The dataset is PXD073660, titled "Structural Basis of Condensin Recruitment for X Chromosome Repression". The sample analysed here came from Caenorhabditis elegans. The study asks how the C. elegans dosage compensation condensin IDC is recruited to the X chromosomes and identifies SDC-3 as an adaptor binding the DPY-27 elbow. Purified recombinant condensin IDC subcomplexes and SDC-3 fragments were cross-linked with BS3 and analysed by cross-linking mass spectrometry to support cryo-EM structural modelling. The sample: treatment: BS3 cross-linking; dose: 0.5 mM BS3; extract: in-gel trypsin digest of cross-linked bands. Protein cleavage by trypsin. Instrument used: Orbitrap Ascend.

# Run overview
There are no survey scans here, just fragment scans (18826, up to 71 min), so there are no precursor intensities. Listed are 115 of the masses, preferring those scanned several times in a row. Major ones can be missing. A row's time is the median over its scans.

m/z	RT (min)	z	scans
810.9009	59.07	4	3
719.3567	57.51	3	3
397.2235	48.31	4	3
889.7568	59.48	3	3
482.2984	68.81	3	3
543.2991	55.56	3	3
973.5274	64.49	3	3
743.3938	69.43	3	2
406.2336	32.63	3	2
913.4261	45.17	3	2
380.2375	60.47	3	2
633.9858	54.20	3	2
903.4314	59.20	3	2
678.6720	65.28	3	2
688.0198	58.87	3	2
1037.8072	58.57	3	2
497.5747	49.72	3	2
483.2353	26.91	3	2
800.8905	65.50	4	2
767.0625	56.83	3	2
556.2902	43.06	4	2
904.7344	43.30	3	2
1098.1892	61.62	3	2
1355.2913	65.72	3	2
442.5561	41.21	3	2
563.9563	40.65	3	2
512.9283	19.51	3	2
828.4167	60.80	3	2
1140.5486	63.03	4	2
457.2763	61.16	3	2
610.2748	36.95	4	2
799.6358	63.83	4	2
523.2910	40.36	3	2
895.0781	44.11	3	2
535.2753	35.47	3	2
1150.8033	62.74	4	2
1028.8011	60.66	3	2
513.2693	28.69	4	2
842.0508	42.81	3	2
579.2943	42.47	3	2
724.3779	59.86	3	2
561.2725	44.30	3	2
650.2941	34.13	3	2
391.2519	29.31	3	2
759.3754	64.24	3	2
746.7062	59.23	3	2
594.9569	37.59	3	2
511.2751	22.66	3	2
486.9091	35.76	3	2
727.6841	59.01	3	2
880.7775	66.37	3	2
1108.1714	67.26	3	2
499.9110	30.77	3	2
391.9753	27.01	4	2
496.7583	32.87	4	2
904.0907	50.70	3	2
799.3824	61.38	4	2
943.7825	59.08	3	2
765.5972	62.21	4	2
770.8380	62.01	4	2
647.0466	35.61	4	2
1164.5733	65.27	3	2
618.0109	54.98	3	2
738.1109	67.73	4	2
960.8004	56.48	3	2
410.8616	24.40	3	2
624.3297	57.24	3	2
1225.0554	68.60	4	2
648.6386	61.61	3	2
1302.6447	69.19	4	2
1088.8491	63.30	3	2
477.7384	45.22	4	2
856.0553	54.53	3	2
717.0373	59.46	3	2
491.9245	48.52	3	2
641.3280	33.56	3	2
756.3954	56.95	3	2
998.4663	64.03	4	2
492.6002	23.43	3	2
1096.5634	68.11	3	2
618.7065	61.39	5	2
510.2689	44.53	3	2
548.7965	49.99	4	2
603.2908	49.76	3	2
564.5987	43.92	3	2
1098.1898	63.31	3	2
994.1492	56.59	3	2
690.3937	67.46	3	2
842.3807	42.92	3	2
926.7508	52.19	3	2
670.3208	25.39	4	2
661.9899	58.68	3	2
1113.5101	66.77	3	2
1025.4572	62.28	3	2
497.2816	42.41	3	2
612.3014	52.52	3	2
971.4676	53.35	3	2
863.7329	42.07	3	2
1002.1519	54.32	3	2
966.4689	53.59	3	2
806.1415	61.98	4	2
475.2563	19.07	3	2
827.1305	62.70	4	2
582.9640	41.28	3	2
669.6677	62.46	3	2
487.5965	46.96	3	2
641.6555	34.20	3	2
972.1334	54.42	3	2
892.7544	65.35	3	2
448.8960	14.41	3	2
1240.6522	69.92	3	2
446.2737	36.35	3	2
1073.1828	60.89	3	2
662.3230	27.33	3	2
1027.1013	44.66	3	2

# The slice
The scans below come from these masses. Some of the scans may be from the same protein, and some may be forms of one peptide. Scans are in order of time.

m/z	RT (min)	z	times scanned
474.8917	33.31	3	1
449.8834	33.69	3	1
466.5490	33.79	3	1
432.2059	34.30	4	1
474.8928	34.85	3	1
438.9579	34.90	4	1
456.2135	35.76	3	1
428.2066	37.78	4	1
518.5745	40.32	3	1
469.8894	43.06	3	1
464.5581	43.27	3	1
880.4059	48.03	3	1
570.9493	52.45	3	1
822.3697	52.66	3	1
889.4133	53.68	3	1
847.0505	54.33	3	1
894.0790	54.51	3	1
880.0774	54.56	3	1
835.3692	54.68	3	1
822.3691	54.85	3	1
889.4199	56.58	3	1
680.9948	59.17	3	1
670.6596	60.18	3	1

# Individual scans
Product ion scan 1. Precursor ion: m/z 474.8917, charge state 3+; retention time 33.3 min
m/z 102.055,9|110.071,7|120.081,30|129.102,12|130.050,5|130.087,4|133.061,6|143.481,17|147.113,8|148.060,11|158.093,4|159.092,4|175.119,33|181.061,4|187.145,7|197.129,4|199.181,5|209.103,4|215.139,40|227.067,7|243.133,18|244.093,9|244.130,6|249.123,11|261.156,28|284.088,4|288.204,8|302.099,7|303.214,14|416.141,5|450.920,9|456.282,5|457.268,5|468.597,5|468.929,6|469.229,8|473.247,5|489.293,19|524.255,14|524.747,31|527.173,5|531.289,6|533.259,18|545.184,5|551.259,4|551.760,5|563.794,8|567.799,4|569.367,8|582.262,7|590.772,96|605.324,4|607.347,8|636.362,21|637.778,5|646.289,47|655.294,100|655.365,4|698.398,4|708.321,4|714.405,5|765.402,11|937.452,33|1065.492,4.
Candidate sequences:
1. IEDQD(+57.02)EFWKR (moderate, 70%)
Labelled peaks: 655.294 is y_9 2+ | 590.772 is y_8 2+ | 646.289 is y_9-H2O 2+ | 215.139 is a_2 | 937.452 is y_6 | 175.119 is y_1 | 524.747 is y_7-NH3 2+ | 120.081 is F immonium | 636.362 is y_4 | 489.293 is y_3 | 243.133 is b_2 | 533.259 is y_7 2+ | 524.255 is y_7-H2O 2+ | 303.214 is y_2 | 765.402 is y_5 | 244.093 is int DQ | 102.055 is E immonium | 469.229 is y_6 2+ | 582.262 is y_8-NH3 2+ | 302.099 is int D(+57.02)E | 416.141 is int DQD(+57.02) | 545.184 is int EDQD(+57.02) | 284.088 is int D(+57.02)E-H2O | 158.093 is y_1-NH3 | 159.092 is W immonium

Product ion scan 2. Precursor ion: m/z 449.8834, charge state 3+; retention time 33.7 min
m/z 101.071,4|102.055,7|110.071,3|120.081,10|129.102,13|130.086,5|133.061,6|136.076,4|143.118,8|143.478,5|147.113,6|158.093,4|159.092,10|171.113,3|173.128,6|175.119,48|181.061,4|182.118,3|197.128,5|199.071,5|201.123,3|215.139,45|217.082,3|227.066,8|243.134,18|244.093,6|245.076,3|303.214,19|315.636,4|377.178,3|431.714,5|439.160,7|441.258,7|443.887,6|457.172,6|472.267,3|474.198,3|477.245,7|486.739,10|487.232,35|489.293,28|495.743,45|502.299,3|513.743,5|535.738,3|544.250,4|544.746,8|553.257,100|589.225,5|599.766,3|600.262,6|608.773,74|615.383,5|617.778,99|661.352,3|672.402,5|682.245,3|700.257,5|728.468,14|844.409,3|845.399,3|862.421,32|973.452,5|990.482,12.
Candidate sequences:
1. IEDQD(-18.01)EFWKR (low, 55%)
2. IEDQDE(-18.01)FWKR (very low, 35%)
Labelled peaks (top candidate): 553.257 is y_8 2+ | 617.778 is y_9 2+ | 608.773 is y_9-H2O 2+ | 175.119 is y_1 | 215.139 is a_2 | 495.743 is y_7 2+ | 487.232 is y_7-NH3 2+ | 862.421 is y_6 | 489.293 is y_3 | 303.214 is y_2 | 243.134 is b_2 | 990.482 is y_7 | 159.092 is W immonium | 486.739 is y_7-H2O 2+ | 120.081 is F immonium | 227.066 is int D(-18.01)E | 544.746 is y_8-NH3 2+ | 102.055 is E immonium | 244.093 is int DQ | 973.452 is y_7-NH3 | 431.714 is y_6 2+ | 199.071 is int D(-18.01)E-CO | 158.093 is y_1-NH3 | 544.250 is y_8-H2O 2+ | 101.071 is Q immonium | 845.399 is y_6-NH3 | 217.082 is int ED-CO | 472.267 is y_3-NH3 | 844.409 is y_6-H2O | 245.076 is int ED

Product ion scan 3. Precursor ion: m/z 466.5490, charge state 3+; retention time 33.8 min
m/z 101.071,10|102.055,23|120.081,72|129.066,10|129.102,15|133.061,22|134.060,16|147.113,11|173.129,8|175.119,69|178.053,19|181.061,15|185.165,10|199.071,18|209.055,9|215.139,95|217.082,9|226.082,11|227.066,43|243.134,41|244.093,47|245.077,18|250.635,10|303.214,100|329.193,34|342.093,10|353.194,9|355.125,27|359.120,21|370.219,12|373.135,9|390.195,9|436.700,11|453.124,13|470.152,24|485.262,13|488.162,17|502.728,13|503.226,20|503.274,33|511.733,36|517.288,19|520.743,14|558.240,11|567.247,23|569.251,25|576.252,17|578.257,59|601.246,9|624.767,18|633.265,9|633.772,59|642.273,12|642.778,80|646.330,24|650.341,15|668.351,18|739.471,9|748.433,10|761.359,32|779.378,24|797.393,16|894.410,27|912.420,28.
Candidate sequences:
1. IEDQDEFW(+31.99)KR (high, 90%)
Labelled peaks: 303.214 is y_2 | 215.139 is a_2 | 642.778 is y_9 2+ | 120.081 is F immonium | 175.119 is y_1 | 633.772 is y_9-H2O 2+ | 578.257 is y_8 2+ | 244.093 is int DQ | 227.066 is int ED-H2O | 243.134 is b_2 | 511.733 is y_7-H2O 2+ | 503.274 is y_3-H2O | 912.420 is y_6 | 355.125 is int EDQ-H2O | 894.410 is y_6-H2O | 569.251 is y_8-H2O 2+ | 779.378 is y_5-H2O | 102.055 is E immonium | 359.120 is int DQD | 668.351 is y_4 | 245.077 is int ED | 488.162 is int EDQD | 797.393 is y_5 | 650.341 is y_4-H2O | 520.743 is y_7 2+ | 101.071 is Q immonium | 373.135 is int EDQ | 217.082 is int ED-CO | 601.246 is b_5 | 390.195 is y_5-H2O 2+

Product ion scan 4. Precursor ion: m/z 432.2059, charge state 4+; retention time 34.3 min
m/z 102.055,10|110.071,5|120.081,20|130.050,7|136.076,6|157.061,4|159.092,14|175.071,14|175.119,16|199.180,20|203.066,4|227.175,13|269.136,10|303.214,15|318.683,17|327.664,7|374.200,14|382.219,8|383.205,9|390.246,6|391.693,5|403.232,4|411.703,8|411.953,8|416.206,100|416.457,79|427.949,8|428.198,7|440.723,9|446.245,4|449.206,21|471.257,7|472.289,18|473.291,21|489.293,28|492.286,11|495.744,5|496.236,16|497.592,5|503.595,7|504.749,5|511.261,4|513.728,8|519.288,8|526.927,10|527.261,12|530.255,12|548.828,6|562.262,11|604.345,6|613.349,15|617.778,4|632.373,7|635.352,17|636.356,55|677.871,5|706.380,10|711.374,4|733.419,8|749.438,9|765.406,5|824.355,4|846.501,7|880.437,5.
Candidate sequences:
1. M(+15.99)GRIEDQDEFWKR (very high, 99%)
Labelled peaks: 416.206 is precursor-CH4SO 4+ | 416.457 is precursor-CH4SO 4+ 13C | 636.356 is y_4 | 489.293 is y_3 | 120.081 is F immonium | 318.683 is y_4 2+ | 175.119 is y_1 | 496.236 is y_7-NH3 2+ | 303.214 is y_2 | 374.200 is y_5-H2O 2+ | 159.092 is W immonium | 527.261 is y_12 3+ 13C | 562.262 is y_8 2+ | 102.055 is E immonium | 526.927 is y_12 3+ | 440.723 is y_6 2+ | 383.205 is y_5 2+ | 427.949 is precursor-NH3 4+ | 428.198 is precursor-NH3 4+ 13C | 880.437 is y_6 | 504.749 is y_7 2+ | 765.406 is y_5 | 495.744 is y_7-H2O 2+ | 617.778 is y_9-H2O 2+
Probably co-isolated: DSNGEEIHLTLESRK, 4+, precursor 432.72. Ions: 203.066 is b_2 | 390.246 is y_3 | 519.288 is y_4 | 632.373 is y_5 | 733.419 is y_6 | 846.501 is y_7

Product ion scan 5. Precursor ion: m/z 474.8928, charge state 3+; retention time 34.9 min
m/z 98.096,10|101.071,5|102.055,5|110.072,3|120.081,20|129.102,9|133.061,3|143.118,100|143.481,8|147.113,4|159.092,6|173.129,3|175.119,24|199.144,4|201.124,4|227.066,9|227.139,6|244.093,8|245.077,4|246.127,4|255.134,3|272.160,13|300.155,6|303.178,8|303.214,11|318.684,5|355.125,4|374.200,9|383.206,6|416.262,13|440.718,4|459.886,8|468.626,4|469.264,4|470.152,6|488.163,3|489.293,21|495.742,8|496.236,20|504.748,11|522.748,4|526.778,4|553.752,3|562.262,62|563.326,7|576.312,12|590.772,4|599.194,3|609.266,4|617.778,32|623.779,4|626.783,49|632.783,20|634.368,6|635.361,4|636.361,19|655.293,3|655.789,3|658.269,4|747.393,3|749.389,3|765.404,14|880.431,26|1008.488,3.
Relative to scan 4, this peptide measures about 303.14 Da lighter. The peaks in common include scan 4's y_4, y_4 2+, y_5, y_5 2+, y_6, y_6 2+, y_7 2+ and y_8 2+.
Candidate sequences:
1. (+57.02)-IEDQDEFWKR (low, 60%)
2. IE(+57.02)DQDEFWKR (very low, 10%)
Labelled peaks (top candidate): 143.118 is a_1 | 562.262 is y_8 2+ | 626.783 is y_9 2+ | 617.778 is y_9-H2O 2+ | 880.431 is y_6 | 175.119 is y_1 | 489.293 is y_3 | 120.081 is F immonium | 496.236 is y_7-NH3 2+ | 636.361 is y_4 | 765.404 is y_5 | 272.160 is a_2 | 504.748 is y_7 2+ | 303.214 is y_2 | 227.066 is int ED-H2O | 374.200 is y_5-H2O 2+ | 244.093 is int DQ | 495.742 is y_7-H2O 2+ | 159.092 is W immonium | 300.155 is b_2 | 383.206 is y_5 2+ | 102.055 is E immonium | 318.684 is y_4 2+ | 101.071 is Q immonium | 440.718 is y_6 2+ | 245.077 is int ED | 658.269 is b_5 | 553.752 is y_8-NH3 2+ | 1008.488 is y_7 | 488.163 is int EDQD | 747.393 is y_5-H2O

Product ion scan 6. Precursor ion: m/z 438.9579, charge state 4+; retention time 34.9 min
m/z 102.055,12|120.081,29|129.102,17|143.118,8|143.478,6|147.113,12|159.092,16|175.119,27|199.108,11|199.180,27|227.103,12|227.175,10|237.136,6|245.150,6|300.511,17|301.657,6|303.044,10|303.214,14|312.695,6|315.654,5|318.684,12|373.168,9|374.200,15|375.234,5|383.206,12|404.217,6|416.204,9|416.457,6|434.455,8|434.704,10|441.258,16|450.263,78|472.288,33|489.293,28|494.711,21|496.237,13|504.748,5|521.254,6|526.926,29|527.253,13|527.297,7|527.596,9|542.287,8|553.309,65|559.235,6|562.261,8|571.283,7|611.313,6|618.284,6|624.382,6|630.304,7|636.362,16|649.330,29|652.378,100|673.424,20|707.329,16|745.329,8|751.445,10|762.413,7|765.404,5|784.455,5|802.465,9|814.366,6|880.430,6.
Against scan 4, the neutral mass is about 27.01 Da heavier. The peaks in common include that scan's y_4, y_4 2+, y_5, y_5 2+, y_6, y_7 2+, y_8 2+ and y_12 3+.
Candidate sequences:
1. (+43.01)-MGRIEDQDEFWKR (low, 60%)
Labelled peaks: 120.081 is F immonium | 526.926 is y_12 3+ | 489.293 is y_3 | 175.119 is y_1 | 494.711 is b_8 2+ | 159.092 is W immonium | 636.362 is y_4 | 374.200 is y_5-H2O 2+ | 303.214 is y_2 | 496.237 is y_7-NH3 2+ | 102.055 is E immonium | 318.684 is y_4 2+ | 383.206 is y_5 2+ | 434.704 is precursor-NH3 4+ | 373.168 is b_6 2+ | 562.261 is y_8 2+ | 434.455 is precursor-H2O 4+ | 745.329 is b_6 | 630.304 is b_5 | 559.235 is b_9 2+ | 245.150 is y_3 2+ | 880.430 is y_6 | 315.654 is b_5 2+ | 504.748 is y_7 2+ | 765.404 is y_5

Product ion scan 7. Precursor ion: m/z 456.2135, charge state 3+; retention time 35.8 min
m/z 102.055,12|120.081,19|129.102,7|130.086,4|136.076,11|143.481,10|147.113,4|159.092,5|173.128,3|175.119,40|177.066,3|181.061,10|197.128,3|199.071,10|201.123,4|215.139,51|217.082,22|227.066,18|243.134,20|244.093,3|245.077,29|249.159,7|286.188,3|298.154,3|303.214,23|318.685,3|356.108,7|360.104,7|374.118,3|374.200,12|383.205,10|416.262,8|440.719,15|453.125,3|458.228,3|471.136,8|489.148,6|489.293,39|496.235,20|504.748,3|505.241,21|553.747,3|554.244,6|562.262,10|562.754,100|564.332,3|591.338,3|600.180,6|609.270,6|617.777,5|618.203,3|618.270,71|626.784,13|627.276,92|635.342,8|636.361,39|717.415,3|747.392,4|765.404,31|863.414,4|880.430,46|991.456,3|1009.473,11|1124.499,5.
Against scan 3, the neutral mass is about 31.01 Da lighter. Shared peaks include scan 3's b_2, y_1 and y_2. Shifted by that mass, divided by the ion's charge: scan 3's y_7 2+ to 505.241, y_8 2+ to 562.754, y_9 2+ to 627.276.
Candidate sequences:
1. IEDQ(+0.98)DEFWKR (very high, 99%)
Labelled peaks: 562.754 is y_8 2+ | 627.276 is y_9 2+ | 618.270 is y_9-H2O 2+ | 215.139 is a_2 | 880.430 is y_6 | 175.119 is y_1 | 489.293 is y_3 | 636.361 is y_4 | 765.404 is y_5 | 245.077 is int ED | 303.214 is y_2 | 217.082 is int ED-CO | 505.241 is y_7 2+ | 496.235 is y_7-H2O 2+ | 243.134 is b_2 | 120.081 is F immonium | 227.066 is int ED-H2O | 440.719 is y_6 2+ | 102.055 is E immonium | 374.200 is y_5-H2O 2+ | 1009.473 is y_7 | 383.205 is y_5 2+ | 360.104 is int DQ(+0.98)D | 356.108 is int EDQ(+0.98)-H2O | 489.148 is int EDQ(+0.98)D | 554.244 is y_8-NH3 2+ | 159.092 is W immonium | 1124.499 is y_8 | 747.392 is y_5-H2O | 286.188 is y_2-NH3 | 991.456 is y_7-H2O | 318.685 is y_4 2+ | 374.118 is int EDQ(+0.98) | 553.747 is y_8-H2O 2+

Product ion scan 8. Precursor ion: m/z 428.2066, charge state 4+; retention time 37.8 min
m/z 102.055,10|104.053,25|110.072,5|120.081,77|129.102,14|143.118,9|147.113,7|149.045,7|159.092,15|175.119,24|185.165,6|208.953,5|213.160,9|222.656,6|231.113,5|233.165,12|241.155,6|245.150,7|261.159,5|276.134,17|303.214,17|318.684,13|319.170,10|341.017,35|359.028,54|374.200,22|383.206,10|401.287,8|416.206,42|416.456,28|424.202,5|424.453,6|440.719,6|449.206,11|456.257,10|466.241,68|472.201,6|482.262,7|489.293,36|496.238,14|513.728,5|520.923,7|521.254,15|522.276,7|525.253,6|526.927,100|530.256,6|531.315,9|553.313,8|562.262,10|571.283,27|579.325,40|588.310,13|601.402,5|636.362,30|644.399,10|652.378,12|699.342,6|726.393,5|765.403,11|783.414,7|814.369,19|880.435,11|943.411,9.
Against scan 4, this peptide measures about 16.00 Da lighter. Recurring here: that scan's y_4, y_4 2+, y_5, y_5 2+, y_6, y_6 2+, y_8 2+ and y_12 3+.
Candidate sequences:
1. MGRIEDQDEFWKR (very high, 99%)
Labelled peaks: 526.927 is y_12 3+ | 120.081 is F immonium | 489.293 is y_3 | 636.362 is y_4 | 104.053 is M immonium | 175.119 is y_1 | 374.200 is y_5-H2O 2+ | 303.214 is y_2 | 159.092 is W immonium | 496.238 is y_7-NH3 2+ | 318.684 is y_4 2+ | 880.435 is y_6 | 765.403 is y_5 | 383.206 is y_5 2+ | 102.055 is E immonium | 456.257 is int GRIE | 562.262 is y_8 2+ | 245.150 is y_3 2+ | 440.719 is y_6 2+

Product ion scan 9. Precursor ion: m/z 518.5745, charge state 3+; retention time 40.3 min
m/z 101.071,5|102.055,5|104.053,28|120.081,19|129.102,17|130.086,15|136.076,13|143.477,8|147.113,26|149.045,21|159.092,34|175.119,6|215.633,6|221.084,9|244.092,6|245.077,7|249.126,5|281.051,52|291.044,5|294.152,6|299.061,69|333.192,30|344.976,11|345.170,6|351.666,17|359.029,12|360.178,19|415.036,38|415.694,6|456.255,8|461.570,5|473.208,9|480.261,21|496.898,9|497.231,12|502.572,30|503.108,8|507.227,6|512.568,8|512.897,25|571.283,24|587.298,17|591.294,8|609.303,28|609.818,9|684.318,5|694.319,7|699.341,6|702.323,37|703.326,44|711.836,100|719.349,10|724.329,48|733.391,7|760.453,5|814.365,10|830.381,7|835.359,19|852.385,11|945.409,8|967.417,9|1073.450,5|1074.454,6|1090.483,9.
Against scan 8, the neutral mass is about 156.10 Da lighter. Shifted by that mass: that scan's y_2 to 147.113 (y_1 here), y_3 to 333.192 (y_2 here), y_4 to 480.261 (y_3 here), y_5 to 609.303 (y_4 here), y_6 to 724.329 (y_5 here).
Candidate sequences:
1. MGRIEDQDEFWK (very high, 99%)
Labelled peaks: 711.836 is y_11 2+ | 724.329 is y_5 | 703.326 is y_11-NH3 2+ | 702.323 is b_6 | 159.092 is W immonium | 333.192 is y_2 | 104.053 is M immonium | 609.303 is y_4 | 147.113 is y_1 | 512.897 is precursor-NH3 3+ | 480.261 is y_3 | 120.081 is F immonium | 835.359 is y_6-NH3 | 587.298 is b_5 | 129.102 is y_1-H2O | 351.666 is b_6 2+ | 130.086 is y_1-NH3 | 852.385 is y_6 | 967.417 is y_7 | 473.208 is b_8 2+ | 945.409 is b_8 | 456.255 is int GRIE | 591.294 is y_4-H2O | 512.568 is precursor-H2O 3+ | 245.077 is int ED | 830.381 is b_7 | 294.152 is b_5 2+ | 1074.454 is b_9 | 415.694 is b_7 2+ | 345.170 is b_3 | 244.092 is int DQ | 101.071 is Q immonium | 684.318 is b_6-H2O | 102.055 is E immonium

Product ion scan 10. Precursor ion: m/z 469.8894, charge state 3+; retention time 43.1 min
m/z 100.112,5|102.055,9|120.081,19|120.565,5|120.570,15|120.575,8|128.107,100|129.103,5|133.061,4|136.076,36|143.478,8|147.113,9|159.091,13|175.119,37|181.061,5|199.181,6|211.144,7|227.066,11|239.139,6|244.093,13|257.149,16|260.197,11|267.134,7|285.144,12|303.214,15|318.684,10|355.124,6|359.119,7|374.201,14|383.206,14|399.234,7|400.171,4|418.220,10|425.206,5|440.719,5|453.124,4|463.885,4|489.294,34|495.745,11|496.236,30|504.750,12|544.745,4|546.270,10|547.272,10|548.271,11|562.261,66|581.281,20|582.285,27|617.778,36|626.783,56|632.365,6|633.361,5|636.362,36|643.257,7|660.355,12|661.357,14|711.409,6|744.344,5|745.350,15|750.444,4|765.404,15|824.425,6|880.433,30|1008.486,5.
Relative to scan 7, this peptide measures about 41.03 Da heavier. Recurring here: that scan's y_2, y_3, y_4, y_4 2+, y_5, y_5 2+, y_6 and y_6 2+.
Candidate sequences:
1. (+42.01)-IEDQDEFWKR (high, 85%)
Labelled peaks: 128.107 is a_1 | 562.261 is y_8 2+ | 626.783 is y_9 2+ | 175.119 is y_1 | 617.778 is y_9-H2O 2+ | 636.362 is y_4 | 489.294 is y_3 | 880.433 is y_6 | 496.236 is y_7-NH3 2+ | 120.081 is F immonium | 257.149 is a_2 | 765.404 is y_5 | 303.214 is y_2 | 383.206 is y_5 2+ | 374.201 is y_5-H2O 2+ | 159.091 is W immonium | 244.093 is int DQ | 504.750 is y_7 2+ | 285.144 is b_2 | 495.745 is y_7-H2O 2+ | 318.684 is y_4 2+ | 102.055 is E immonium | 359.119 is int DQD | 267.134 is b_2-H2O | 643.257 is b_5 | 1008.486 is y_7 | 440.719 is y_6 2+ | 463.885 is precursor-H2O 3+ | 400.171 is b_3

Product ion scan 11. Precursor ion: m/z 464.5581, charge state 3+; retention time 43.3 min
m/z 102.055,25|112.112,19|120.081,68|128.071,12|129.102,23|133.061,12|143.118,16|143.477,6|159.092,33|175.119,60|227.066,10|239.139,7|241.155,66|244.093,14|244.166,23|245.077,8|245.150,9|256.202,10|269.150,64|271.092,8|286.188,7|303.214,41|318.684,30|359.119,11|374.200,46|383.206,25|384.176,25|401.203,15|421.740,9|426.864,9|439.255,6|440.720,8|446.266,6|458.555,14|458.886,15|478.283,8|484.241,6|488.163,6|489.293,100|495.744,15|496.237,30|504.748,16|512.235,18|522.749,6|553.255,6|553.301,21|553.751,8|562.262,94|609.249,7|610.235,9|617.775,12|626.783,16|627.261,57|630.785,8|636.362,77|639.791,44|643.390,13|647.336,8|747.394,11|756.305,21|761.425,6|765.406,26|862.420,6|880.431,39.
Compared with scan 10, the neutral mass is about 15.99 Da lighter. The peaks in common include scan 10's y_4 2+, y_5, y_5 2+, y_6, y_6 2+, y_7 2+, y_8 2+ and y_9 2+. Shifted by that mass: scan 10's b_2 to 269.150, b_3 to 384.176, b_5 to 627.261.
Candidate sequences:
1. (+26.02)-IEDQDEFWKR (high, 90%)
Labelled peaks: 489.293 is y_3 | 562.262 is y_8 2+ | 636.362 is y_4 | 120.081 is F immonium | 241.155 is a_2 | 269.150 is b_2 | 175.119 is y_1 | 627.261 is b_5 | 374.200 is y_5-H2O 2+ | 303.214 is y_2 | 880.431 is y_6 | 159.092 is W immonium | 318.684 is y_4 2+ | 496.237 is y_7-NH3 2+ | 765.406 is y_5 | 383.206 is y_5 2+ | 102.055 is E immonium | 384.176 is b_3 | 756.305 is b_6 | 112.112 is a_1 | 512.235 is b_4 | 626.783 is y_9 2+ | 504.748 is y_7 2+ | 458.886 is precursor-NH3 3+ | 495.744 is y_7-H2O 2+ | 244.093 is int DQ | 458.555 is precursor-H2O 3+ | 617.775 is y_9-H2O 2+ | 747.394 is y_5-H2O | 359.119 is int DQD | 227.066 is int ED-H2O | 610.235 is b_5-NH3 | 245.150 is y_3 2+ | 440.720 is y_6 2+ | 245.077 is int ED | 553.751 is y_8-NH3 2+ | 286.188 is y_2-NH3 | 609.249 is b_5-H2O | 553.255 is y_8-H2O 2+ | 488.163 is int EDQD | 862.420 is y_6-H2O | 484.241 is a_4

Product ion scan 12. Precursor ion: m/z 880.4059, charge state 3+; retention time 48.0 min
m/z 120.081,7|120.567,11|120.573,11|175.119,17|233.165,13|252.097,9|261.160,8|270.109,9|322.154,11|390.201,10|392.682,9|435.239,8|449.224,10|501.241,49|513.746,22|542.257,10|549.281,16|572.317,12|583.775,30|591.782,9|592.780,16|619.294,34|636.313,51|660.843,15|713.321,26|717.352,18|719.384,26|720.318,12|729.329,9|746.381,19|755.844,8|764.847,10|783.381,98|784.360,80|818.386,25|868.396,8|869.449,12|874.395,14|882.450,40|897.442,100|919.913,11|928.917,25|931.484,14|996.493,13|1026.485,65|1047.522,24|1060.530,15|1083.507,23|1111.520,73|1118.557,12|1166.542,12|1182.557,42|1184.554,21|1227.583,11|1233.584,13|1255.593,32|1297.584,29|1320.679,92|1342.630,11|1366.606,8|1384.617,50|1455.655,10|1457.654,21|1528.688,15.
Candidate sequences:
1. RTQDPDAIEGTASDAN(+0.98)NVFSNLM(+15.99)R (high, 90%)
2. RTQDPDAIEGTASDANN(+0.98)VFSNLM(+15.99)R (very low, 10%)
Labelled peaks (top candidate): 897.442 is b_8 | 783.381 is y_6 | 784.360 is b_7 | 1111.520 is y_9 | 1026.485 is b_9 | 636.313 is y_5 | 1384.617 is y_12 | 501.241 is b_4 | 1182.557 is y_10 | 882.450 is y_7 | 1255.593 is b_12 | 583.775 is b_11-H2O 2+ | 1297.584 is y_11 | 713.321 is b_6 | 719.384 is y_6-CH4SO | 928.917 is b_18 2+ | 1047.522 is y_9-CH4SO | 1083.507 is b_10 | 513.746 is b_9 2+ | 1184.554 is b_11 | 1457.654 is b_14 | 175.119 is y_1 | 592.780 is b_11 2+ | 549.281 is y_4 | 1528.688 is b_15 | 874.395 is precursor-H2O 3+ | 996.493 is y_8 | 1233.584 is y_11-CH4SO | 720.318 is b_14-H2O 2+ | 1118.557 is y_10-CH4SO | 869.449 is a_8 | 1166.542 is b_11-H2O | 572.317 is y_5-CH4SO | 919.913 is b_18-H2O 2+ | 1342.630 is b_13 | 322.154 is y_2 | 764.847 is b_15 2+ | 542.257 is b_10 2+ | 449.224 is b_8 2+ | 1455.655 is y_13 | 591.782 is y_10 2+ | 729.329 is b_14 2+ | 392.682 is b_7 2+ | 435.239 is y_3 | 1366.606 is y_12-H2O | 755.844 is b_15-H2O 2+ | 120.081 is F immonium

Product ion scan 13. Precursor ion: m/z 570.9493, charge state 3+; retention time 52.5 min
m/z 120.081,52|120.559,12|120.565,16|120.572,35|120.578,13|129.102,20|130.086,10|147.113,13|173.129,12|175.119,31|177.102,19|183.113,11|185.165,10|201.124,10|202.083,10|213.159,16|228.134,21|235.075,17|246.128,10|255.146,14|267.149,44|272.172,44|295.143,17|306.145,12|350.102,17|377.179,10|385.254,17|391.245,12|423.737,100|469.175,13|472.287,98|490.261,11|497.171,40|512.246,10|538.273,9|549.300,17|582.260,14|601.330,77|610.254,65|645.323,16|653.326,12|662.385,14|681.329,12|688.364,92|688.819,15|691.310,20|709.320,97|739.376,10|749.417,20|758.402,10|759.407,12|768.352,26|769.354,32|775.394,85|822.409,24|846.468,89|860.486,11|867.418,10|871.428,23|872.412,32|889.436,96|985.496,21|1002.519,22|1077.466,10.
Candidate sequences:
1. M(+15.99)SDFIVLNSSESLPR (very high, 99%)
Labelled peaks: 472.287 is y_4 | 709.320 is b_6 | 889.436 is y_8 | 688.364 is y_6 | 775.394 is y_7 | 601.330 is y_5 | 610.254 is b_5 | 120.081 is F immonium | 272.172 is y_2 | 497.171 is b_4 | 872.412 is y_8-NH3 | 175.119 is y_1 | 822.409 is b_7 | 871.428 is y_8-H2O | 1002.519 is y_9 | 228.134 is y_4-NH3 2+ | 985.496 is y_9-NH3 | 691.310 is b_6-H2O | 235.075 is b_2 | 350.102 is b_3 | 385.254 is y_3 | 645.323 is b_6-CH4SO | 213.159 is int IV | 582.260 is a_5 | 255.146 is y_2-NH3 | 469.175 is a_4 | 173.129 is int SL-CO | 681.329 is a_6 | 183.113 is int SL-H2O | 202.083 is int NS | 201.124 is int SL | 185.165 is int IV-CO

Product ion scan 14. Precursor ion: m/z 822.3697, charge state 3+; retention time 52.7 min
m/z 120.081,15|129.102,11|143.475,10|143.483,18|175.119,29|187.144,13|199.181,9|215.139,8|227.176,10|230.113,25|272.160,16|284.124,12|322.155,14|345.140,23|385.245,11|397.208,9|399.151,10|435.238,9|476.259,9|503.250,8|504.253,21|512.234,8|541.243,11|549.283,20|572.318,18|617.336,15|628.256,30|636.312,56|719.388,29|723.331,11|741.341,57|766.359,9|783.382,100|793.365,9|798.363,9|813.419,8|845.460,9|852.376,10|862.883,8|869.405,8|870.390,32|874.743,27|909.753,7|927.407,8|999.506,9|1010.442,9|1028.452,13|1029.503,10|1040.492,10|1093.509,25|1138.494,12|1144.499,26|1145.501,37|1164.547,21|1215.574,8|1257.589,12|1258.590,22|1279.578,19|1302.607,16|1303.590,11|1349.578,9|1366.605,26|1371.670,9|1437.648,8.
Candidate sequences:
1. TQDPDAIEGTASDAN(-17.03)NVFSNLM(+15.99)R (very low, 35%)
2. TQDPDAIEGTASDANN(-17.03)VFSNLM(+15.99)R (very low, 35%)
Labelled peaks (top candidate): 783.382 is y_6 | 741.341 is b_7 | 636.312 is y_5 | 870.390 is b_8 | 628.256 is b_6 | 175.119 is y_1 | 719.388 is y_6-CH4SO | 1366.605 is y_12 | 1093.509 is y_9 | 230.113 is b_2 | 345.140 is b_3 | 1164.547 is y_10 | 549.283 is y_4 | 1279.578 is y_11 | 572.318 is y_5-CH4SO | 1302.607 is y_12-CH4SO | 120.081 is F immonium | 322.155 is y_2 | 1028.452 is b_10 | 284.124 is int PDA | 723.331 is b_7-H2O | 399.151 is int DPDA | 852.376 is b_8-H2O | 1010.442 is b_10-H2O | 1349.578 is y_12-NH3 | 766.359 is y_6-NH3 | 435.238 is y_3 | 798.363 is y_15 2+ | 397.208 is int PDAI | 927.407 is b_9 | 1215.574 is y_11-CH4SO | 862.883 is y_16 2+ | 1437.648 is y_13

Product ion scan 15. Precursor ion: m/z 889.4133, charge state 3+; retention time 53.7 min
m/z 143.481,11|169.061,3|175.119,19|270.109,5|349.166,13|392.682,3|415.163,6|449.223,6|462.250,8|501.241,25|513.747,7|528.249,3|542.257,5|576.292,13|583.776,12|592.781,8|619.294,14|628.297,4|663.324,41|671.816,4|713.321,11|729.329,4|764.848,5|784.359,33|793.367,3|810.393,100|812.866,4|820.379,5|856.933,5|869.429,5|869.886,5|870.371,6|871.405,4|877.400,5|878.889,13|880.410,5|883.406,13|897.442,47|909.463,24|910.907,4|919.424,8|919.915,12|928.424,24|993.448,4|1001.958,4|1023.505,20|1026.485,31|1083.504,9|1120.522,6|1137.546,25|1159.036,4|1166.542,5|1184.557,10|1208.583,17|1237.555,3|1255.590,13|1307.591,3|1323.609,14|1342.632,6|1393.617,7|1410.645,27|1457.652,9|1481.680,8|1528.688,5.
Compared with scan 12, this peptide measures about 27.02 Da heavier. Recurring here: that scan's b_11 2+, b_12, b_13, b_14, b_14 2+, b_15, b_15 2+ and y_1.
Candidate sequences:
1. RTQDPDAIEGTASDANNVFS(+27.99)NLM(+15.99)R (high, 85%)
Labelled peaks: 897.442 is b_8 | 784.359 is b_7 | 1026.485 is b_9 | 501.241 is b_4 | 928.424 is b_18 2+ | 175.119 is y_1 | 619.294 is b_12-H2O 2+ | 1255.590 is b_12 | 878.889 is b_17 2+ | 883.406 is precursor-H2O 3+ | 583.776 is b_11-H2O 2+ | 919.915 is b_18-NH3 2+ | 713.321 is b_6 | 1184.557 is b_11 | 1083.504 is b_10 | 1457.652 is b_14 | 919.424 is b_18-H2O 2+ | 592.781 is b_11 2+ | 1393.617 is y_12-H2O | 513.747 is b_9 2+ | 870.371 is b_17-NH3 2+ | 1342.632 is b_13 | 1120.522 is y_9-H2O | 449.223 is b_8 2+ | 542.257 is b_10 2+ | 869.886 is b_17-H2O 2+ | 880.410 is b_8-NH3 | 1528.688 is b_15 | 764.848 is b_15 2+ | 1166.542 is b_11-H2O | 729.329 is b_14 2+ | 671.816 is b_13 2+ | 1001.958 is b_19 2+ | 993.448 is b_19-NH3 2+ | 812.866 is b_16-H2O 2+ | 628.297 is b_12 2+ | 392.682 is b_7 2+ | 793.367 is y_6-H2O | 1237.555 is b_23-H2O 2+

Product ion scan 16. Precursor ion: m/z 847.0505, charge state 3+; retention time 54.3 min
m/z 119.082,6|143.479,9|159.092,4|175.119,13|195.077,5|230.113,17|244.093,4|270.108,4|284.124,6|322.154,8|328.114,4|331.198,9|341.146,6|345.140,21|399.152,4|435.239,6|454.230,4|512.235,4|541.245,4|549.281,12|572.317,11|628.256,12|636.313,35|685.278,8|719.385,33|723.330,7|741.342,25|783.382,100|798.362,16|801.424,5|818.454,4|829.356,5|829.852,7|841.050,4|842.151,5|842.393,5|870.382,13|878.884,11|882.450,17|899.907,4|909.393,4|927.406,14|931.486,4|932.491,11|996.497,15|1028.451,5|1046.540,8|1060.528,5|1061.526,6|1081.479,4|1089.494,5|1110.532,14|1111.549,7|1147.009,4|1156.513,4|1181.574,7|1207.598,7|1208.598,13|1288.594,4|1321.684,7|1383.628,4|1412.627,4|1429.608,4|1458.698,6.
Candidate sequences: unidentified

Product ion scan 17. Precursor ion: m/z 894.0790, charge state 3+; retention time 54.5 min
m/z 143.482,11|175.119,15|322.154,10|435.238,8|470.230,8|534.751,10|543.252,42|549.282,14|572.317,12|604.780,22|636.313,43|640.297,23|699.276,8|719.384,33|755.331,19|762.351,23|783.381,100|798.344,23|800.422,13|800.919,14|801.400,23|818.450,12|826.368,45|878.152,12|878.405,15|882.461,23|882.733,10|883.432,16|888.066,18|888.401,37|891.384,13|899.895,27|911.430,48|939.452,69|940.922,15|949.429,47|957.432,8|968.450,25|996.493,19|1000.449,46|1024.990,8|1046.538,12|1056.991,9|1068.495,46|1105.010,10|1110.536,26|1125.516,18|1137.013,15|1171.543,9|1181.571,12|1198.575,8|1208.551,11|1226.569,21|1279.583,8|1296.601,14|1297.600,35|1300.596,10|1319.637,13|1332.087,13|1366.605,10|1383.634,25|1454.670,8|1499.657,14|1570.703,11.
Candidate sequences:
1. (+42.01)-RTQDPDAIEGTASDANNVFSNLM(+15.99)R (low, 45%)
Labelled peaks: 783.381 is y_6 | 939.452 is b_8 | 949.429 is b_18 2+ | 1068.495 is b_9 | 826.368 is b_7 | 636.313 is y_5 | 543.252 is b_4 | 888.401 is precursor-NH3 3+ | 1297.600 is b_12 | 719.384 is y_6-CH4SO | 899.895 is b_17 2+ | 1110.536 is y_9 | 1383.634 is y_12 | 604.780 is b_11-H2O 2+ | 1226.569 is b_11 | 755.331 is b_6 | 996.493 is y_8 | 1125.516 is b_10 | 175.119 is y_1 | 940.922 is b_18-NH3 2+ | 1296.601 is y_11 | 1499.657 is b_14 | 549.282 is y_4 | 1319.637 is y_12-CH4SO | 891.384 is b_17-NH3 2+ | 572.317 is y_5-CH4SO | 818.450 is y_7-CH4SO | 1046.538 is y_9-CH4SO | 1181.571 is y_10 | 1570.703 is b_15 | 1208.551 is b_11-H2O | 322.154 is y_2 | 534.751 is b_9 2+ | 1279.583 is b_12-H2O | 1198.575 is a_11 | 470.230 is b_8 2+ | 435.238 is y_3 | 1454.670 is y_13

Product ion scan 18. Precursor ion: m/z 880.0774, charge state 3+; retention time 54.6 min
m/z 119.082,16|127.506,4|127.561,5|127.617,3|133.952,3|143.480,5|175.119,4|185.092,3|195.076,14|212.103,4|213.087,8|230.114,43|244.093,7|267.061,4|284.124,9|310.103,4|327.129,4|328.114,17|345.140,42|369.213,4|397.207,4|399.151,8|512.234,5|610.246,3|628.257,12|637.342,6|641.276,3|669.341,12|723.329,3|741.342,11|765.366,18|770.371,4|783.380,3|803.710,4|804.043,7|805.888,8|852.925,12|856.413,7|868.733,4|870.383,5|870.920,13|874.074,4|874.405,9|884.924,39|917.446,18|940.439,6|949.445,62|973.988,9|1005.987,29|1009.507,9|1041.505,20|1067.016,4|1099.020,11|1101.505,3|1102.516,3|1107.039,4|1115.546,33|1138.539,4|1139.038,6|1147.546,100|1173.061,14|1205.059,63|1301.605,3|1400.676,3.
Candidate sequences:
1. TQDPDAIEGTASDANNVFSNLM(+15.99)RR (very high, 99%)
Labelled peaks: 1147.546 is y_21 2+ | 1205.059 is y_22 2+ | 949.445 is y_17 2+ | 230.114 is b_2 | 345.140 is b_3 | 884.924 is y_16 2+ | 1115.546 is y_21-CH4SO 2+ | 1005.987 is y_18 2+ | 1041.505 is y_19 2+ | 917.446 is y_17-CH4SO 2+ | 765.366 is y_21 3+ | 328.114 is b_3-NH3 | 1173.061 is y_22-CH4SO 2+ | 669.341 is y_11 2+ | 852.925 is y_16-CH4SO 2+ | 628.257 is b_6 | 741.342 is b_7 | 1099.020 is y_20 2+ | 284.124 is int PDA | 1009.507 is y_19-CH4SO 2+ | 874.405 is precursor-NH3 3+ | 973.988 is y_18-CH4SO 2+ | 213.087 is b_2-NH3 | 399.151 is int DPDA | 805.888 is y_14 2+ | 804.043 is y_22 3+ 13C | 244.093 is int QD | 856.413 is y_15 2+ | 940.439 is y_17-H2O 2+ | 637.342 is y_11-CH4SO 2+ | 1139.038 is y_21-NH3 2+ | 870.383 is b_8 | 327.129 is b_3-H2O | 803.710 is y_22 3+ | 770.371 is y_13 2+ | 397.207 is int PDAI | 1138.539 is y_21-H2O 2+ | 212.103 is b_2-H2O | 1067.016 is y_20-CH4SO 2+ | 175.119 is y_1 | 874.074 is precursor-H2O 3+ | 610.246 is b_6-H2O | 723.329 is b_7-H2O

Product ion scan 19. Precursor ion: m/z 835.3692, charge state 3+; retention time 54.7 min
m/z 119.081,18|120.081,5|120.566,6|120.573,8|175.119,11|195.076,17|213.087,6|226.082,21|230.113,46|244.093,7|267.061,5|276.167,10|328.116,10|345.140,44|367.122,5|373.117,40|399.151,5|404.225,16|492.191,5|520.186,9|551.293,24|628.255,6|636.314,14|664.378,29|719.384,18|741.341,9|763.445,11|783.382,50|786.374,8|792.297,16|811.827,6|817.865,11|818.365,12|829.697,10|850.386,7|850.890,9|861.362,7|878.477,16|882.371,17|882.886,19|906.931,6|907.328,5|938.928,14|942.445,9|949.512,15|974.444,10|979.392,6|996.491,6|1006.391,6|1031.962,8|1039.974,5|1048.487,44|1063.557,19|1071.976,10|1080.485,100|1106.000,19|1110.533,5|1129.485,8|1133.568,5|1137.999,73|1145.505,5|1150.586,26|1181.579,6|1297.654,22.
Against scan 18, the neutral mass is about 134.12 Da lighter. The peaks in common include scan 18's b_2, b_3, b_6, b_7 and y_1. Shifted by that mass, divided by the ion's charge: that scan's y_16 2+ to 817.865 (y_15 2+ here), y_18 2+ to 938.928 (y_17 2+ here), y_19 2+ to 974.444 (y_18 2+ here), y_20 2+ to 1031.962 (y_19 2+ here), y_21 2+ to 1080.485 (y_20 2+ here).
Candidate sequences:
1. TQDPDAIEGTASDANNVFSNLM(+15.99)R, carrying a sodium ion in place of a proton (+21.982 Da) at an undetermined site (high, 90%)
Labelled peaks: 1080.485 is y_20 2+ | 1137.999 is y_21 2+ | 783.382 is y_6 | 230.113 is b_2 | 345.140 is b_3 | 1048.487 is y_20-CH4SO 2+ | 1106.000 is y_21-CH4SO 2+ | 719.384 is y_6-CH4SO | 938.928 is y_17 2+ | 636.314 is y_5 | 818.365 is y_15 2+ 13C | 817.865 is y_15 2+ | 175.119 is y_1 | 1071.976 is y_20-NH3 2+ | 974.444 is y_18 2+ | 829.697 is precursor-NH3 3+ | 328.116 is b_3-NH3 | 942.445 is y_18-CH4SO 2+ | 741.341 is b_7 | 1031.962 is y_19 2+ | 1129.485 is y_21-NH3 2+ | 244.093 is int QD | 906.931 is y_17-CH4SO 2+ | 213.087 is b_2-NH3 | 628.255 is b_6 | 996.491 is y_8 | 1181.579 is y_10 | 1110.533 is y_9 | 120.081 is F immonium | 399.151 is int DPDA | 367.122 is int ASD(+21.98)A

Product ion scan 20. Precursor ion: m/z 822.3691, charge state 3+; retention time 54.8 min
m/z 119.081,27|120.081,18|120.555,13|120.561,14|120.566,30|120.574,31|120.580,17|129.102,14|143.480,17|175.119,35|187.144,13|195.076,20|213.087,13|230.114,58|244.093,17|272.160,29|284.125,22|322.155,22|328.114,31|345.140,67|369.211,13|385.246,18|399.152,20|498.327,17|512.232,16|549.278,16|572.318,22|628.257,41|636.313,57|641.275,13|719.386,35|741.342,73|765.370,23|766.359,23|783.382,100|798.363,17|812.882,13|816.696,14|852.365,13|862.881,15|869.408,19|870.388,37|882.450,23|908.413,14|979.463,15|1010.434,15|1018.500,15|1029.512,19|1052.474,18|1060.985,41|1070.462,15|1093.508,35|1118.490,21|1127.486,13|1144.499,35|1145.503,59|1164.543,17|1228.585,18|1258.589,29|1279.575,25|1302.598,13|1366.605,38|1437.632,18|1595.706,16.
Against scan 19, the neutral mass is about 39.00 Da lighter. Recurring here: scan 19's b_2, b_3, b_6, b_7, y_1, y_5 and y_6. Shifted by that mass, divided by the ion's charge: that scan's y_15 2+ to 798.363, y_20 2+ to 1060.985, y_21 2+ to 1118.490.
Candidate sequences:
1. TQDPDAIEGTASDANN(-17.03)VFSNLM(+15.99)R (moderate, 65%)
2. TQDPDAIEGTASDAN(-17.03)NVFSNLM(+15.99)R (very low, 5%)
Labelled peaks (top candidate): 783.382 is y_6 | 741.342 is b_7 | 345.140 is b_3 | 230.114 is b_2 | 636.313 is y_5 | 1060.985 is y_20 2+ | 628.257 is b_6 | 1366.605 is y_12 | 870.388 is b_8 | 719.386 is y_6-CH4SO | 1093.508 is y_9 | 175.119 is y_1 | 328.114 is b_3-NH3 | 1279.575 is y_11 | 766.359 is y_6-NH3 | 882.450 is y_7 | 765.370 is y_6-H2O | 284.125 is int PDA | 572.318 is y_5-CH4SO | 322.155 is y_2 | 1118.490 is y_21 2+ | 399.152 is int DPDA | 1029.512 is y_9-CH4SO | 1052.474 is y_20-NH3 2+ | 1437.632 is y_13 | 120.081 is F immonium | 244.093 is int QD | 1164.543 is y_10 | 798.363 is y_15 2+ | 1595.706 is y_15 | 549.278 is y_4 | 979.463 is y_8 | 862.881 is y_16 2+ | 1010.434 is b_10-H2O | 816.696 is precursor-NH3 3+ | 213.087 is b_2-NH3 | 852.365 is b_8-H2O

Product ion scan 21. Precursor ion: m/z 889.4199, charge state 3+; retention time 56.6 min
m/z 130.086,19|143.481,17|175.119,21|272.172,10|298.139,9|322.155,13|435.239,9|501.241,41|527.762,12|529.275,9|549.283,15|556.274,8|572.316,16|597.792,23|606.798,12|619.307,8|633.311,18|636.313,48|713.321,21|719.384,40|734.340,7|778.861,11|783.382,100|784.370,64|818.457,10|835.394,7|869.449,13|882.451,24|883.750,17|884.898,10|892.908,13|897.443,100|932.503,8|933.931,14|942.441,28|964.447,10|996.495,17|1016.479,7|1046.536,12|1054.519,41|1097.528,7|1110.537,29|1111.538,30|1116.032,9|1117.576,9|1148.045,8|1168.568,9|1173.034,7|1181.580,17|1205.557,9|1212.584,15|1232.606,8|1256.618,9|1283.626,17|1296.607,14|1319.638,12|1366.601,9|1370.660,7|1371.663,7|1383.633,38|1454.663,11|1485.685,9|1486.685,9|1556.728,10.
Candidate sequences: no confident match

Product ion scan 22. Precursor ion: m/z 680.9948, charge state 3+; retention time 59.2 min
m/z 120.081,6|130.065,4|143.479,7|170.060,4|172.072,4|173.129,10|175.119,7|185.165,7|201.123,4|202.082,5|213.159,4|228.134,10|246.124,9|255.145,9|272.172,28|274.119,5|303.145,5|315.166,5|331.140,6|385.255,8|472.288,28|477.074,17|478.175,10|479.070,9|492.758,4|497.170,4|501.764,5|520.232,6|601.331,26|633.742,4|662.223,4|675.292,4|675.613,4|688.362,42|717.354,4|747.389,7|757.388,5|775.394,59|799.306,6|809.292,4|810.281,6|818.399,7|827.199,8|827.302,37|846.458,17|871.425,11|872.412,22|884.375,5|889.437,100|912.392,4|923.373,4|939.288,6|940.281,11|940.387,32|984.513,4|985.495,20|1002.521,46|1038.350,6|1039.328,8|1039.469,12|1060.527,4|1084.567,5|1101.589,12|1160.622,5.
Against scan 13, this peptide measures about 330.14 Da heavier. The peaks in common include that scan's y_2, y_3, y_4, y_5, y_6, y_7, y_8 and y_9. Shifted by that mass: that scan's b_4 to 827.302 (b_6 here), b_5 to 940.387 (b_7 here).
Candidate sequences:
1. (+57.02)-SWM(+15.99)SDFIVLNSSESLPR (low, 55%)
Labelled peaks: 889.437 is y_8 | 775.394 is y_7 | 1002.521 is y_9 | 688.362 is y_6 | 827.302 is b_6 | 940.387 is b_7 | 472.288 is y_4 | 272.172 is y_2 | 601.331 is y_5 | 872.412 is y_8-NH3 | 985.495 is y_9-NH3 | 1101.589 is y_10 | 871.425 is y_8-H2O | 228.134 is y_4-NH3 2+ | 478.175 is b_3 | 173.129 is int SL-CO | 255.145 is y_2-NH3 | 385.255 is y_3 | 175.119 is y_1 | 185.165 is int IV-CO | 120.081 is F immonium | 799.306 is a_6 | 331.140 is b_2 | 501.764 is y_9 2+ | 1084.567 is y_10-NH3 | 303.145 is a_2 | 315.166 is int LNS | 202.082 is int NS | 757.388 is y_7-H2O | 201.123 is int SL | 912.392 is a_7 | 984.513 is y_9-H2O | 492.758 is y_9-H2O 2+ | 662.223 is b_5-H2O | 809.292 is b_6-H2O | 213.159 is int IV | 497.170 is int M(+15.99)SDF

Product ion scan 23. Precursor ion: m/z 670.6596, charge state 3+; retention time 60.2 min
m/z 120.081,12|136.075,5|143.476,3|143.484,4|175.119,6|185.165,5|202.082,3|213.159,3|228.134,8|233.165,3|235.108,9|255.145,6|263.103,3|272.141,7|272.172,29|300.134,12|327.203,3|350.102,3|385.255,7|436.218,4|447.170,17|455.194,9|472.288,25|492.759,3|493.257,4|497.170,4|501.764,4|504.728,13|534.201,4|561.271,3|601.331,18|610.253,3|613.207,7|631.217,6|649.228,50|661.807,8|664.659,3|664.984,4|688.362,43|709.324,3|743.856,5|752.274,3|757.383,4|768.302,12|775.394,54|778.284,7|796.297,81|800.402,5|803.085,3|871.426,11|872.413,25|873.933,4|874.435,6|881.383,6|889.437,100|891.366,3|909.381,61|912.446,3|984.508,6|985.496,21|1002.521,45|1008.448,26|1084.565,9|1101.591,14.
Against scan 13, this peptide measures about 299.13 Da heavier. Recurring here: scan 13's y_2, y_3, y_4, y_5, y_6, y_7, y_8 and y_9. Shifted by that mass: scan 13's b_2 to 534.201 (b_4 here), b_3 to 649.228 (b_5 here), b_4 to 796.297 (b_6 here), b_5 to 909.381 (b_7 here), b_6 to 1008.448 (b_8 here).
Candidate sequences:
1. (+26.02)-SWM(+15.99)SDFIVLNSSESLPR (moderate, 80%)
Labelled peaks: 889.437 is y_8 | 796.297 is b_6 | 909.381 is b_7 | 775.394 is y_7 | 649.228 is b_5 | 1002.521 is y_9 | 688.362 is y_6 | 272.172 is y_2 | 1008.448 is b_8 | 472.288 is y_4 | 872.413 is y_8-NH3 | 985.496 is y_9-NH3 | 601.331 is y_5 | 447.170 is b_3 | 1101.591 is y_10 | 300.134 is b_2 | 120.081 is F immonium | 768.302 is a_6 | 871.426 is y_8-H2O | 235.108 is int DF-CO | 1084.565 is y_10-NH3 | 228.134 is y_4-NH3 2+ | 272.141 is a_2 | 778.284 is b_6-H2O | 385.255 is y_3 | 175.119 is y_1 | 631.217 is b_5-H2O | 984.508 is y_9-H2O | 255.145 is y_2-NH3 | 881.383 is a_7 | 185.165 is int IV-CO | 757.383 is y_7-H2O | 534.201 is b_4 | 497.170 is int M(+15.99)SDF | 501.764 is y_9 2+ | 436.218 is y_8-H2O 2+ | 493.257 is y_9-H2O 2+ 13C | 664.984 is precursor-NH3 3+ | 202.082 is int NS | 213.159 is int IV | 350.102 is int M(+15.99)SD | 327.203 is int VLN | 263.103 is int DF | 891.366 is b_7-H2O | 492.759 is y_9-H2O 2+ | 664.659 is precursor-H2O 3+

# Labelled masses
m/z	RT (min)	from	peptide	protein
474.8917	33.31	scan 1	IEDQD(+57.02)EFWKR (uncertain)	dpy-26, if the peptide is right
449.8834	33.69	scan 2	IEDQD(-18.01)EFWKR (site uncertain)	dpy-26
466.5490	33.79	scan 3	IEDQDEFW(+31.99)KR	dpy-26
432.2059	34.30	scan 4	M(+15.99)GRIEDQDEFWKR	dpy-26
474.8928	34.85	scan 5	(+57.02)-IEDQDEFWKR (uncertain)	dpy-26, if the peptide is right
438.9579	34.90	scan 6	(+43.01)-MGRIEDQDEFWKR (uncertain)	dpy-26, if the peptide is right
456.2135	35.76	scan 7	IEDQ(+0.98)DEFWKR	dpy-26
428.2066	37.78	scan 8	MGRIEDQDEFWKR	dpy-26
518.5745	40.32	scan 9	MGRIEDQDEFWK	dpy-26
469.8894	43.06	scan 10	(+42.01)-IEDQDEFWKR	dpy-26
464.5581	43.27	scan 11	(+26.02)-IEDQDEFWKR	dpy-26
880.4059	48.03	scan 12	RTQDPDAIEGTASDAN(+0.98)NVFSNLM(+15.99)R (site uncertain)	dpy-26
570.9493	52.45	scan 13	M(+15.99)SDFIVLNSSESLPR	dpy-26
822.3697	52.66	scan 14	TQDPDAIEGTASDAN(-17.03)NVFSNLM(+15.99)R (only a guess)	dpy-26, if the peptide is right
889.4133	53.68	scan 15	RTQDPDAIEGTASDANNVFS(+27.99)NLM(+15.99)R	dpy-26
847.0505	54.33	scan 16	no label	-
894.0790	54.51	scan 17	(+42.01)-RTQDPDAIEGTASDANNVFSNLM(+15.99)R (only a guess)	dpy-26, if the peptide is right
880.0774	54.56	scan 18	TQDPDAIEGTASDANNVFSNLM(+15.99)RR	dpy-26
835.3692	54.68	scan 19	TQDPDAIEGTASDANNVFSNLM(+15.99)R with a sodium ion in place of a proton (+21.982 Da); the site is not settled	dpy-26
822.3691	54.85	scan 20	TQDPDAIEGTASDANN(-17.03)VFSNLM(+15.99)R (uncertain)	dpy-26, if the peptide is right
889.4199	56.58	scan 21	no label	-
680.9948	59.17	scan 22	(+57.02)-SWM(+15.99)SDFIVLNSSESLPR (uncertain)	dpy-26, if the peptide is right
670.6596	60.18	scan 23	(+26.02)-SWM(+15.99)SDFIVLNSSESLPR (uncertain)	dpy-26, if the peptide is right

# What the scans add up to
- Scans 2, 3, 4, 7, 8, 9, 10, 11, 12, 13, 15, 18 and 19: 7 peptides of Condensin complex subunit dpy-26 (dpy-26, G5EGE9). These scans cover residues 1177-1191 and 1195-1231 of its 1263 residues. Scans 1, 5, 6, 14, 17, 20, 22 and 23 may belong here too.